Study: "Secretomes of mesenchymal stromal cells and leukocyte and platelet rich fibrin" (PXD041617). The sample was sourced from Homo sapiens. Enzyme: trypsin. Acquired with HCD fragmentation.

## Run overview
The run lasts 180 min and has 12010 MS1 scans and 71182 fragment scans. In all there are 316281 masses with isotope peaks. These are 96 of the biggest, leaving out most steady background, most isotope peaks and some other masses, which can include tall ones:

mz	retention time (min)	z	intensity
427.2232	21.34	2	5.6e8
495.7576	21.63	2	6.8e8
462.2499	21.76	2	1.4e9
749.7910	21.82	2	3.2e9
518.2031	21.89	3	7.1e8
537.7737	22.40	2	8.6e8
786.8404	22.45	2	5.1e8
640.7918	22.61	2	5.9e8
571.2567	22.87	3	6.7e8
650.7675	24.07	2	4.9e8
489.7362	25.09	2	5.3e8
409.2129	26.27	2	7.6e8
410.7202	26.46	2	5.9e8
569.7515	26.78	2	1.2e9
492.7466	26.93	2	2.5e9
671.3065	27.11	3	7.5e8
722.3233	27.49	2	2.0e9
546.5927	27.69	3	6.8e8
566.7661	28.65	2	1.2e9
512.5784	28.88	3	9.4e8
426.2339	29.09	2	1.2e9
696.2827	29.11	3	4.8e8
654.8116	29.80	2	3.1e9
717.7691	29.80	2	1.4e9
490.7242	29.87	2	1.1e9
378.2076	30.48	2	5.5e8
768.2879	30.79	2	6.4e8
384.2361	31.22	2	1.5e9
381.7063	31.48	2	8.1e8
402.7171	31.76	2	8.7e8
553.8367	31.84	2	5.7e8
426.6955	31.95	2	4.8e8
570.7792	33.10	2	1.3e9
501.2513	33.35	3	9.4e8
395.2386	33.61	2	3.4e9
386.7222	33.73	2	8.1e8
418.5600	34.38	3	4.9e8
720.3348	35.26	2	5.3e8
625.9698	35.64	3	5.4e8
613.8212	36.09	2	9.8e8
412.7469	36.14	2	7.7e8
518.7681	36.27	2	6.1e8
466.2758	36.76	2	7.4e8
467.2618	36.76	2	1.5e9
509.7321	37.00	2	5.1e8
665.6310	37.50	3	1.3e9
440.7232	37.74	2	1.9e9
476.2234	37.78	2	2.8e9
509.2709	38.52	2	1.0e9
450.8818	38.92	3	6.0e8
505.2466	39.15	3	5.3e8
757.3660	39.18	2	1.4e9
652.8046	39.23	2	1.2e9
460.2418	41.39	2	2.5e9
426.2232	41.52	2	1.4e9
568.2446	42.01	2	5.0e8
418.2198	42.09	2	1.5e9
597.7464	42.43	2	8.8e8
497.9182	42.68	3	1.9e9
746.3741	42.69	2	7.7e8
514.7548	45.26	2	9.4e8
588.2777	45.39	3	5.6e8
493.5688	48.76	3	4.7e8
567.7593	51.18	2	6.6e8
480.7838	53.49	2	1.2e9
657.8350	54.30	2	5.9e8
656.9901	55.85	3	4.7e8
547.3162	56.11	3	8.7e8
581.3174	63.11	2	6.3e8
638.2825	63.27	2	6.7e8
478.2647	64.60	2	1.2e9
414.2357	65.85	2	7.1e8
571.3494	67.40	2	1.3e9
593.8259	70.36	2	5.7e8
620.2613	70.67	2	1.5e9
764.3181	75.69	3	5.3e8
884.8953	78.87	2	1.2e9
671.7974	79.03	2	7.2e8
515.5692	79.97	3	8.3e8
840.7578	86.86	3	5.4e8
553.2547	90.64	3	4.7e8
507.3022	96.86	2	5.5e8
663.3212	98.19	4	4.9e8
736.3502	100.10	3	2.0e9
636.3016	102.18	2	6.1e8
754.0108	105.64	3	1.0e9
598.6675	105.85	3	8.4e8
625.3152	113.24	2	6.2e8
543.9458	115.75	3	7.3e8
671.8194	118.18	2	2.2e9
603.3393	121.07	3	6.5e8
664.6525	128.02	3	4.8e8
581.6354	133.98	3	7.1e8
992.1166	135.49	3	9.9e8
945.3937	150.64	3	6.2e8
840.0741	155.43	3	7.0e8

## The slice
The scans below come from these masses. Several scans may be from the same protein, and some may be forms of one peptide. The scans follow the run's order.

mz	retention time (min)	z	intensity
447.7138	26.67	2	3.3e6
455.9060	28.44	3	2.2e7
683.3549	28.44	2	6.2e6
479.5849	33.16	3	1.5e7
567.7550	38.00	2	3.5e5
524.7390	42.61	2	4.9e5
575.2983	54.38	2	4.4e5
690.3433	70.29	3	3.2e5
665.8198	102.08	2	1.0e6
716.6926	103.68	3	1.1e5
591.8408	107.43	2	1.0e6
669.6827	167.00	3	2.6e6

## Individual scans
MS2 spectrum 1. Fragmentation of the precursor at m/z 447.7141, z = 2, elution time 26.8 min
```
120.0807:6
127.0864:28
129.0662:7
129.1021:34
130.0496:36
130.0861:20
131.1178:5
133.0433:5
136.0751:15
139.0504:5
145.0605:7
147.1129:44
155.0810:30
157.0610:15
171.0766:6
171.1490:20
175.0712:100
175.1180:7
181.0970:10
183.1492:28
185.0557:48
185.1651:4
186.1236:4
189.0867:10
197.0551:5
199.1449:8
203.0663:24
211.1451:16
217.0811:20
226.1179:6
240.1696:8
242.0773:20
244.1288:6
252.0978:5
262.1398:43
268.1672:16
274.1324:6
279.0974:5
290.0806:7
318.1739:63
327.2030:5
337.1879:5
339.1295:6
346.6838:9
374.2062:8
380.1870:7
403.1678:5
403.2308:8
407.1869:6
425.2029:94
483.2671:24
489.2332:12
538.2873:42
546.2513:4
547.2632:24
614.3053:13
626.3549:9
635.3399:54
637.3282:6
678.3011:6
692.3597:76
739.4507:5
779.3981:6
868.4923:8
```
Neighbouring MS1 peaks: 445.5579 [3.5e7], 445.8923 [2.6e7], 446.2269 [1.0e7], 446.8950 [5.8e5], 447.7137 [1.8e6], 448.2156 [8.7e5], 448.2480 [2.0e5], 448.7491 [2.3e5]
Marked peaks:
- a2, 175.0712
- y3, 425.2029
- y6, 692.3597
- y5^2, 318.1739
- y5, 635.3399
- b2-H2O, 185.0557
- y1, 147.1129
- y2, 262.1398
- y4, 538.2873
- y1-H2O, 129.1021
- internal GP, 155.0810
- internal PI-CO, 183.1492
- internal GP-CO, 127.0864
- b2, 203.0663
- y1-NH3, 130.0861
- b3-H2O, 242.0773
- internal GPI, 268.1672
- internal PI, 211.1451
- Imm-Y, 136.0751
- internal PIYD, 489.2332
- y6^2, 346.6838
- internal PIY, 374.2062
- internal SG, 145.0605
- b4-H2O, 339.1295
- y7, 779.3981
- y2-H2O, 244.1288
- internal YD, 279.0974
Candidates, best first: {"DSGPIYDK": "very high"}

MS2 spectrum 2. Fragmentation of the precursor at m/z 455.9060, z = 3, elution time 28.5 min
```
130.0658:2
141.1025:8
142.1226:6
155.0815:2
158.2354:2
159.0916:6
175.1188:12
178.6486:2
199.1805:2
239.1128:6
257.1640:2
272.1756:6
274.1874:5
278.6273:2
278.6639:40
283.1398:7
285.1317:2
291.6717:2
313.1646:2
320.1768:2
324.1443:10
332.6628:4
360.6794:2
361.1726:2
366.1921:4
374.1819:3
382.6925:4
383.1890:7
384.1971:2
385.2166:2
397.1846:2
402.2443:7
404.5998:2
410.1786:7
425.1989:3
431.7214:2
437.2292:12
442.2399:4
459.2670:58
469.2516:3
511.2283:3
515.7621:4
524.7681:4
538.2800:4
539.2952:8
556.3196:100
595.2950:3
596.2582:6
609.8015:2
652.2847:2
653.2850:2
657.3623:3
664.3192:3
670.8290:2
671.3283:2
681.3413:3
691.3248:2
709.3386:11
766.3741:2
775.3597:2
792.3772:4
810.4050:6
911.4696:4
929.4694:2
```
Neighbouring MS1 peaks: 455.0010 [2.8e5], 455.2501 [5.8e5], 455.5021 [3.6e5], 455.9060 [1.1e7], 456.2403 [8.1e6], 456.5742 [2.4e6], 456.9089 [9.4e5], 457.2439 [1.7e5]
Marked peaks:
- y5, 556.3196
- y4, 459.2670
- y5^2, 278.6639
- y1, 175.1188
- b3, 437.2292
- b6, 709.3386
- internal WH, 324.1443
- y5-NH3, 539.2952
- internal PGQ, 283.1398
- y3, 402.2443
- internal HTGN, 410.1786
- internal HT, 239.1128
- b7, 810.4050
- Imm-W, 159.0916
- a2, 272.1756
- y2, 274.1874
- y9-H2O, 911.4696
- b7-H2O, 792.3772
- y10-H2O^2, 524.7681
- b4, 538.2800
- y4-NH3, 442.2399
- b5, 595.2950
- y6, 657.3623
- a6, 681.3413
- y3-NH3, 385.2166
- y9, 929.4694
- y2-NH3, 257.1640
- b6-H2O, 691.3248
- y6-H2O^2, 320.1768
- b7-NH3^2, 397.1846
- internal PG, 155.0815
Candidates, best first: {"LWHTGNTPGQVR": "very high"}

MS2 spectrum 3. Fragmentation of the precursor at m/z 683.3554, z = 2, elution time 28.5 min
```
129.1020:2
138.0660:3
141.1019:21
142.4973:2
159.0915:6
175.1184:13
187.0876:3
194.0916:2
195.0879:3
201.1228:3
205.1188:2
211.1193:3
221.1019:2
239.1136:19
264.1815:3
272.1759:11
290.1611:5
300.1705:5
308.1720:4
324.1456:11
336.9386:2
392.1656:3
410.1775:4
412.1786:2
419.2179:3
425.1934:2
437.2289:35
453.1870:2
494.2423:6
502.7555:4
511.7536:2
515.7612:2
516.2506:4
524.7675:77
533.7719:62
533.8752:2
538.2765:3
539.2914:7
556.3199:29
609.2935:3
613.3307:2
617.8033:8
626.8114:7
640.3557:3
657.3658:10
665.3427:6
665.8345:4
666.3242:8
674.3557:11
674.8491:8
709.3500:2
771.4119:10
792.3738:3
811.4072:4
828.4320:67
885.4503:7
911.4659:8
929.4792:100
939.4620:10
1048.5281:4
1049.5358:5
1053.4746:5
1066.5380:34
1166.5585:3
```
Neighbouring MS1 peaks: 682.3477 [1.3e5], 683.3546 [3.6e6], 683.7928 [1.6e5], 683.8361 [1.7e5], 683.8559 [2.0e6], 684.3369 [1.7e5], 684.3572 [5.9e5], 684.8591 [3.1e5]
The same neutral mass as scan 2, at another charge and at about the same time. Shared peaks include scan 2's b3, b4, y1, y5, y6 and y9.
Marked peaks:
- y9, 929.4792
- y10-H2O^2, 524.7675
- y8, 828.4320
- y10^2, 533.7719
- b3, 437.2289
- y10, 1066.5380
- y5, 556.3199
- internal HT, 239.1136
- y1, 175.1184
- internal WH, 324.1456
- precursor-H2O^2, 674.3557
- a2, 272.1759
- y6, 657.3658
- y7, 771.4119
- y11-H2O^2, 617.8033
- y9-H2O, 911.4659
- y11^2, 626.8114
- y5-NH3, 539.2914
- Imm-W, 159.0915
- b2, 300.1705
- y10-H2O isotope, 1049.5358
- y10-H2O, 1048.5281
- internal HTGN, 410.1775
- y8-NH3, 811.4072
- b4, 538.2765
- internal HT-CO, 211.1193
- b3-H2O, 419.2179
- b7-H2O, 792.3738
- internal HT-H2O, 221.1019
- internal WHT, 425.1934
Candidates, best first: {"LWHTGNTPGQVR": "very high"}

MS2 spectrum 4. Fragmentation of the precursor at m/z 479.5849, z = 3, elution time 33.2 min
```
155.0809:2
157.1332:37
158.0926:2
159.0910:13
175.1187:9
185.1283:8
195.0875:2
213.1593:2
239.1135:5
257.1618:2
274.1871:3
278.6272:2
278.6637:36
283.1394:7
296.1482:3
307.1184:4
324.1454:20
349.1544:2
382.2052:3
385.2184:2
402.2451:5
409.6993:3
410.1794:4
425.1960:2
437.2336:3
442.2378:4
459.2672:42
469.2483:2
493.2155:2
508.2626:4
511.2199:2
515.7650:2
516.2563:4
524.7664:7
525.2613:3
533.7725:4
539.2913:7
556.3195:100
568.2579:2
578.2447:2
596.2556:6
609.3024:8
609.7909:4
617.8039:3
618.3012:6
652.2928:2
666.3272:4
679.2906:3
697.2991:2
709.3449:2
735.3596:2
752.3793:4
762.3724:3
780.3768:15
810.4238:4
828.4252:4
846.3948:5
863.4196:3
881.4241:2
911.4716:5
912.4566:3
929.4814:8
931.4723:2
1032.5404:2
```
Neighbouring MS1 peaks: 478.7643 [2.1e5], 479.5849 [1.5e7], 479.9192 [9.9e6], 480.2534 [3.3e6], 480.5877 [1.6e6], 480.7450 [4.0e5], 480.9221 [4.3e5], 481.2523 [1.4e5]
Against scan 3, this peptide measures about 71.04 Da heavier. Recurring here: that scan's y1, y5, y8, y9 and y10^2. Shifted by that mass: scan 3's b3 to 508.2626 (b4 here).
Marked peaks:
- y5, 556.3195
- y4, 459.2672
- a2, 157.1332
- y5^2, 278.6637
- internal WH, 324.1454
- b7, 780.3768
- Imm-W, 159.0910
- y1, 175.1187
- b2, 185.1283
- y9, 929.4814
- y5-NH3, 539.2913
- internal PGQ, 283.1394
- y10-H2O^2, 524.7664
- y11-NH3^2, 618.3012
- y9-H2O, 911.4716
- internal HT, 239.1135
- y3, 402.2451
- b4, 508.2626
- y8-H2O, 810.4238
- internal HTGN, 410.1794
- y8, 828.4252
- y4-NH3, 442.2378
- a7, 752.3793
- y10^2, 533.7725
- y2, 274.1871
- b8-H2O, 863.4196
- y10-NH3^2, 525.2613
- b7-H2O, 762.3724
- internal WH-CO, 296.1482
- y9-NH3, 912.4566
- internal PGQV, 382.2052
- y11-H2O^2, 617.8039
- internal PG, 155.0809
- y3-NH3, 385.2184
- internal WHT, 425.1960
- b8, 881.4241
- y1-NH3, 158.0926
- y2-NH3, 257.1618
Candidates, best first: {"ALWHTGNTPGQVR": "very high"}

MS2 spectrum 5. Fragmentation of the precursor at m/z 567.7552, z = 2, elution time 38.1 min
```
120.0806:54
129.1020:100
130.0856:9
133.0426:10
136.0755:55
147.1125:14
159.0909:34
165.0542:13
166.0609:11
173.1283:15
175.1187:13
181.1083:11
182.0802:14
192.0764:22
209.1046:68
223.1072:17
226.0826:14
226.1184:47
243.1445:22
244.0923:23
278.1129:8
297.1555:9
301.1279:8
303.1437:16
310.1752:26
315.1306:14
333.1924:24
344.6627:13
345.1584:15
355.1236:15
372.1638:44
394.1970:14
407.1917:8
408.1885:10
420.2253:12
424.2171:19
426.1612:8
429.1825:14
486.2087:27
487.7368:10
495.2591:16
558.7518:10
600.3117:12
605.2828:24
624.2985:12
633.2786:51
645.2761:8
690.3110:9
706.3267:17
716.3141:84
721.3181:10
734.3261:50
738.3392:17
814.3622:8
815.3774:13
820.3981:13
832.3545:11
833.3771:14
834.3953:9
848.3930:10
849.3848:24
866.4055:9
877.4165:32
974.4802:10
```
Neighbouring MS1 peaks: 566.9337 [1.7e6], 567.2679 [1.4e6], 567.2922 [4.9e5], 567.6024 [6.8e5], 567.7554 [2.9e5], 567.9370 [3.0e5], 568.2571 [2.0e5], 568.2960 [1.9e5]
Marked peaks:
- Imm-Y, 136.0755
- y7, 877.4165
- y1, 175.1187
- y6, 820.3981
- y3-NH3, 420.2253
- y4, 600.3117
- precursor-H2O^2, 558.7518
- y8, 974.4802
- a1, 133.0426
- y8^2, 487.7368
Candidates, best first: {"C(cam)PGGYYVYR": "moderate"}

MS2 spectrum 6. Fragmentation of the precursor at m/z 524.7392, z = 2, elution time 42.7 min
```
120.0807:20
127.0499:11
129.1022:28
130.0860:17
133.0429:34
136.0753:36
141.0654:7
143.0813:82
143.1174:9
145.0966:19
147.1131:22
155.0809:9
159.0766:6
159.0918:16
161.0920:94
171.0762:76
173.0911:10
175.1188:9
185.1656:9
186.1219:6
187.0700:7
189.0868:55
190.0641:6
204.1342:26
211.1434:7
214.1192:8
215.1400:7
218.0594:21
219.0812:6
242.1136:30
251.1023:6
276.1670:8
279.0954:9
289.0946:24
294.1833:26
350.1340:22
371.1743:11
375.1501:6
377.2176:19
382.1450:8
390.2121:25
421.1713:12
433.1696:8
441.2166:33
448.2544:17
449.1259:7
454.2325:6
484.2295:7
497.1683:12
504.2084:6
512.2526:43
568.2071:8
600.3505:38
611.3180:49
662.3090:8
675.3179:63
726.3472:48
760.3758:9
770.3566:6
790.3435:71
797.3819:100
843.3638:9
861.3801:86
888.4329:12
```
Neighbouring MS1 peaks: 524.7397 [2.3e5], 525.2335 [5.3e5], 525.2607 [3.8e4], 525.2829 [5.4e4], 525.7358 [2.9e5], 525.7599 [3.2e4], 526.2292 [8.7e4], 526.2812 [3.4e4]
Marked peaks:
- y5, 600.3505
- a1, 133.0429
- y1-H2O, 129.1022
- y2, 204.1342
- y3, 390.2121
- b3, 289.0946
- y1, 147.1131
- b2, 218.0594
- y1-NH3, 130.0860
- Imm-W, 159.0918
- y8, 888.4329
- y6, 760.3758
- b4, 449.1259
- a2, 190.0641
- y2-H2O, 186.1219
Candidates, best first: {"C(cam)GAC(cam)PLWGK": "very high"}

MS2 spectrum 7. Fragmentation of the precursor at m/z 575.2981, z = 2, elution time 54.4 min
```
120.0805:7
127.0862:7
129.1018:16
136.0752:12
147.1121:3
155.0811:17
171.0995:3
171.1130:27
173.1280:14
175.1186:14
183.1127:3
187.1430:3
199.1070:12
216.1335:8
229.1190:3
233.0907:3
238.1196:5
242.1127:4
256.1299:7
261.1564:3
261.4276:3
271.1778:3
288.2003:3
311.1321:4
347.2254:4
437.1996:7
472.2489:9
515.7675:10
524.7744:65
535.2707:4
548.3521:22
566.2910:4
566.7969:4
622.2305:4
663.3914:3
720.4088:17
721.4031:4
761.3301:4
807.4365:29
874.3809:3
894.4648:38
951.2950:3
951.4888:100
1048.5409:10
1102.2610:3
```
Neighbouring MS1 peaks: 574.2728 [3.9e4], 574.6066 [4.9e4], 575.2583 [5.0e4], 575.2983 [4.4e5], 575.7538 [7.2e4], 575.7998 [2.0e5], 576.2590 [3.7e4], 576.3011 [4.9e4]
Marked peaks:
- y9, 951.4888
- y10^2, 524.7744
- y8, 894.4648
- y7, 807.4365
- a2, 171.1130
- y4, 548.3521
- internal PG, 155.0811
- y6, 720.4088
- y1, 175.1186
- b2, 199.1070
- y10, 1048.5409
- y10-H2O^2, 515.7675
- internal PG-CO, 127.0862
- Imm-F, 120.0805
- b3, 256.1299
- b3-H2O, 238.1196
- internal PGS, 242.1127
- precursor-H2O^2 isotope, 566.7969
- precursor-H2O^2, 566.2910
- y5, 663.3914
- y2, 288.2003
- y2-NH3, 271.1778
Candidates, best first: {"TPGSSGDFIIR": "very high"}

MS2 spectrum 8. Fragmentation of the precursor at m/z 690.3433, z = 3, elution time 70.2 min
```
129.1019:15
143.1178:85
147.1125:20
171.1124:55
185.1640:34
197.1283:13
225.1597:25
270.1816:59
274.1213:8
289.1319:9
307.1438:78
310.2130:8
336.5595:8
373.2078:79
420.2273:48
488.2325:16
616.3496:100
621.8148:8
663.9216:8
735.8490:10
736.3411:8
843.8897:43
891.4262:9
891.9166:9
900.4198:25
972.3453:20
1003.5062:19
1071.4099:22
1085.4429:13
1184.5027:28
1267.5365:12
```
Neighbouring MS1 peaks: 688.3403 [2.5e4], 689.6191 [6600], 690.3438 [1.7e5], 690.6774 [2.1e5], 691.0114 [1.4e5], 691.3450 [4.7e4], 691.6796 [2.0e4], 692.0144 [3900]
Marked peaks:
- y5, 616.3496
- a2, 143.1178
- y2, 307.1438
- b3, 270.1816
- b2, 171.1124
- y3, 420.2273
- y14^2, 843.8897
- y15^2, 900.4198
- y1, 147.1125
- y8, 1003.5062
- y1-H2O, 129.1019
- internal VP, 197.1283
- y12^2, 735.8490
- y15-NH3^2, 891.9166
- y2-H2O, 289.1319
- y15-H2O^2, 891.4262
- internal PVL, 310.2130
- internal LC(cam), 274.1213
Candidates, best first: {"GLVLSEDNHTC(cam)QVPVLC(cam)K": "very high"}

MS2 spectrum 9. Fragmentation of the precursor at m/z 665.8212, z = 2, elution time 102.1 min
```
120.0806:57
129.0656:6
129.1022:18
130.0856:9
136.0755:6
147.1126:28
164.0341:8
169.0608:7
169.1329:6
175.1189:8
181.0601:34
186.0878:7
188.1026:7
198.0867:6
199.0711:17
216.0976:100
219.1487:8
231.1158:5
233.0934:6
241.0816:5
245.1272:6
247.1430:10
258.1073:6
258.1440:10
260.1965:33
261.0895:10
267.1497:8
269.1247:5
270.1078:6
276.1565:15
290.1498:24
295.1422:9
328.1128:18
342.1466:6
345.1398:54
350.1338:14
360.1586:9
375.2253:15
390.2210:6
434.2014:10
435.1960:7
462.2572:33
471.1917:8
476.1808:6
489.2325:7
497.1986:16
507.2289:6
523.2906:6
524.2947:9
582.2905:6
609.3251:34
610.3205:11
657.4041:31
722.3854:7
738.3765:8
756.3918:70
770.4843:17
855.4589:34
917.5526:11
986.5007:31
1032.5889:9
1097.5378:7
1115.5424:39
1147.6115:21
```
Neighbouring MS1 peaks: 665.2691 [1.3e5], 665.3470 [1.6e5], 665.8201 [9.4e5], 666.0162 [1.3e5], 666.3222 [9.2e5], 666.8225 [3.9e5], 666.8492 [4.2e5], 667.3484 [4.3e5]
Marked peaks:
- b2, 216.0976
- y6, 756.3918
- Imm-F, 120.0806
- b3, 345.1398
- y9, 1115.5424
- y7, 855.4589
- y5, 609.3251
- y2, 260.1965
- y4, 462.2572
- y8, 986.5007
- y1, 147.1126
- y1-H2O, 129.1022
- b3-NH3, 328.1128
- b2-NH3, 199.0711
- internal FFSD, 497.1986
- y3, 375.2253
- internal FSD, 350.1338
- internal EM, 261.0895
- internal VF, 247.1430
- internal EMV, 360.1586
- internal FF, 295.1422
- y1-NH3, 130.0856
- y6-H2O, 738.3765
- internal VF-CO, 219.1487
- internal FF-CO, 267.1497
- y9-H2O, 1097.5378
- a2, 188.1026
- b4, 476.1808
- b2-H2O, 198.0867
- internal QE, 258.1073
- internal EM-CO, 233.0934
- internal EMV-H2O, 342.1466
- internal EMVF, 507.2289
- internal MV, 231.1158
Candidates, best first: {"SQEMVFFSDLK": "very high"}

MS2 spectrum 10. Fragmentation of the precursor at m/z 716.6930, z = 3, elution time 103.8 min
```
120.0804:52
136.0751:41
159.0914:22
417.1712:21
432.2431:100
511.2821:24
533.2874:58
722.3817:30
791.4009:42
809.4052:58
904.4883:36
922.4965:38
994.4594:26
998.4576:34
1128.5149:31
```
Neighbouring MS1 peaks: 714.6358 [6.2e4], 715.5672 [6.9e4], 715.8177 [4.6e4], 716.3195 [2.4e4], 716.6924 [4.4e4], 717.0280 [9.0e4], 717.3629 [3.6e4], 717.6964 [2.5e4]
Marked peaks:
- y4, 432.2431
- b8, 809.4052
- y5, 533.2874
- Imm-F, 120.0804
- b8-H2O, 791.4009
- b9, 922.4965
- b9-H2O, 904.4883
- y9, 998.4576
- b7, 722.3817
- b10^2, 511.2821
- y3-H2O^2, 159.0914
Candidates, best first: {"VHVSGLESLVESC(cam)FATPTSK": "high"}

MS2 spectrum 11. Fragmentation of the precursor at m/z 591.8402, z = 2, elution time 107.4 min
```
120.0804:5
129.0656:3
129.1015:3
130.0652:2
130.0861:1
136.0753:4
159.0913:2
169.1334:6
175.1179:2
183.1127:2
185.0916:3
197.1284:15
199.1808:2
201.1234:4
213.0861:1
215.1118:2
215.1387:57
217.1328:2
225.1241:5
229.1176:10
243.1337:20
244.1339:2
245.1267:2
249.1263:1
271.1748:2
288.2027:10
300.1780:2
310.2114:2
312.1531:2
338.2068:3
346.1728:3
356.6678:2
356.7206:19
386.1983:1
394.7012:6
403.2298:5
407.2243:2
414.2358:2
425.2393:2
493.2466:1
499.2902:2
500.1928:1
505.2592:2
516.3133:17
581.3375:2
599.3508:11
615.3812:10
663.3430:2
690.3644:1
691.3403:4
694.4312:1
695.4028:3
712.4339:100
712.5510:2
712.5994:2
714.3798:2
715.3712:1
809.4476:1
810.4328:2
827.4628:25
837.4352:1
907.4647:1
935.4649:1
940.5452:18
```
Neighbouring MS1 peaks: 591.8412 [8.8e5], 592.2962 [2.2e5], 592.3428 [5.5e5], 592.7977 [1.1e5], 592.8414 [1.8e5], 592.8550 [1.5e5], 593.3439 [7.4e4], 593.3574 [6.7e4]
Marked peaks:
- y6, 712.4339
- a2, 215.1387
- y7, 827.4628
- b2, 243.1337
- y6^2, 356.7206
- y8, 940.5452
- y4, 516.3133
- internal PV, 197.1284
- internal ID, 229.1176
- y2, 288.2027
- y5, 615.3812
- internal PV-CO, 169.1334
- b2-H2O, 225.1241
- y3, 403.2298
- internal ID-CO, 201.1234
- b3-H2O, 338.2068
- y6-NH3, 695.4028
- internal DP-CO, 185.0916
- internal PVLDR, 581.3375
- internal PVL, 310.2114
- internal IDPV, 425.2393
- y4-NH3, 499.2902
- y7-NH3, 810.4328
- y7^2, 414.2358
- y2-NH3, 271.1748
- internal DPV, 312.1531
- internal DP, 213.0861
- y7-H2O, 809.4476
Candidates, best first: {"EIIDPVLDRI": "very high"}

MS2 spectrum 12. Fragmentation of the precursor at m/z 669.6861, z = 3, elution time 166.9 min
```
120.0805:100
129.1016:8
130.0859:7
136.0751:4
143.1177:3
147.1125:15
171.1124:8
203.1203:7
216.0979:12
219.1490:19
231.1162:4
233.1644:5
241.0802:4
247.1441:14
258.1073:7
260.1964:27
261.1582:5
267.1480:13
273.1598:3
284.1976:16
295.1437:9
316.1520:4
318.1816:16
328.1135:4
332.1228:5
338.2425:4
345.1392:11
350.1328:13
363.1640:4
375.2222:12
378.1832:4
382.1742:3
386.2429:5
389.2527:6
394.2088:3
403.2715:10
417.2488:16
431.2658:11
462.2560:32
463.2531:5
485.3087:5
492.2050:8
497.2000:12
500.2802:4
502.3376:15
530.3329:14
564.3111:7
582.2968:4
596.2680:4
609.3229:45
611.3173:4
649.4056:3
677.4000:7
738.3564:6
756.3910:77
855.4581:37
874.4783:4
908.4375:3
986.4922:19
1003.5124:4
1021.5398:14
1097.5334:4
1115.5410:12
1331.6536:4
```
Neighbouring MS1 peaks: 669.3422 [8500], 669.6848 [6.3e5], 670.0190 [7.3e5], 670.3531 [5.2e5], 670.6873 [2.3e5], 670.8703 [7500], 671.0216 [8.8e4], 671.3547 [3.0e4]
Relative to scan 9, the neutral mass is about 676.41 Da heavier. The peaks in common include that scan's y2, y3, y4, y5, y6, y7, y8 and y9. Moved by the same mass: that scan's b3 to 1021.5398 (b9 here).
Marked peaks:
- Imm-F, 120.0805
- y6, 756.3910
- y5, 609.3229
- y7, 855.4581
- y4, 462.2560
- y2, 260.1964
- y8, 986.4922
- internal FV-CO, 219.1490
- internal GLF, 318.1816
- internal GLFV, 417.2488
- b3, 284.1976
- y1, 147.1125
- a5, 502.3376
- b5, 530.3329
- b9, 1021.5398
- internal FV, 247.1441
- internal FSD, 350.1328
- internal FF-CO, 267.1480
- internal SQ, 216.0979
- internal FFSD, 497.2000
- y9, 1115.5410
- y3, 375.2222
- b4, 431.2658
- internal SQE, 345.1392
- a4, 403.2715
- internal FF, 295.1437
- y1-H2O, 129.1016
- internal FSQE, 492.2050
- b2, 171.1124
- y1-NH3, 130.0859
- b6, 677.4000
- internal MV-CO, 203.1203
- internal QE, 258.1073
- internal LF, 261.1582
- internal LF-CO, 233.1644
- internal FSD-H2O, 332.1228
- internal MVF, 378.1832
- internal FSQ, 363.1640
- y9-H2O, 1097.5334
- internal SDL, 316.1520
- b8-H2O, 874.4783
- internal MV, 231.1162
- internal FVF, 394.2088
- internal FFS, 382.1742
- a6, 649.4056
- a2, 143.1177
Candidates, best first: {"LGLFVFSQEMVFFSDLK": "high"}

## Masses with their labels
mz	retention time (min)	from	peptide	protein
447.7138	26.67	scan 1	DSGPIYDK	THBS1
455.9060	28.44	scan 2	LWHTGNTPGQVR	THBS1 (or a close relative)
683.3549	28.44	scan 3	LWHTGNTPGQVR	THBS1 (or a close relative)
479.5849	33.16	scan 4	ALWHTGNTPGQVR	THBS1 (or a close relative)
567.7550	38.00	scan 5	C(cam)PGGYYVYR (uncertain)	OIT3, if the peptide is right
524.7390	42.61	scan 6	C(cam)GAC(cam)PLWGK	C7
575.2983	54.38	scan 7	TPGSSGDFIIR	OIT3
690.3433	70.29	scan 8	GLVLSEDNHTC(cam)QVPVLC(cam)K	OIT3
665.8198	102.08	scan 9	SQEMVFFSDLK	THBS1
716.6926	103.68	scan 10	VHVSGLESLVESC(cam)FATPTSK	OIT3
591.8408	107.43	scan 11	EIIDPVLDRI	TUBA4A
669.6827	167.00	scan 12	LGLFVFSQEMVFFSDLK	THBS1

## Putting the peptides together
- Scans 1, 2, 3, 4, 9 and 12: 5 peptides of Thrombospondin-1 (THBS1, P07996). These scans cover residues 1079-1091, 1134-1141 and 1148-1164 of its 1170 residues. 2 of the peptides could also come from a close relative.
- Scans 7, 8 and 10: 3 peptides of Oncoprotein-induced transcript 3 protein (OIT3, Q8WWZ8). These scans cover residues 252-269, 336-346 and 424-443 of its 545 residues. Scan 5 may belong here too.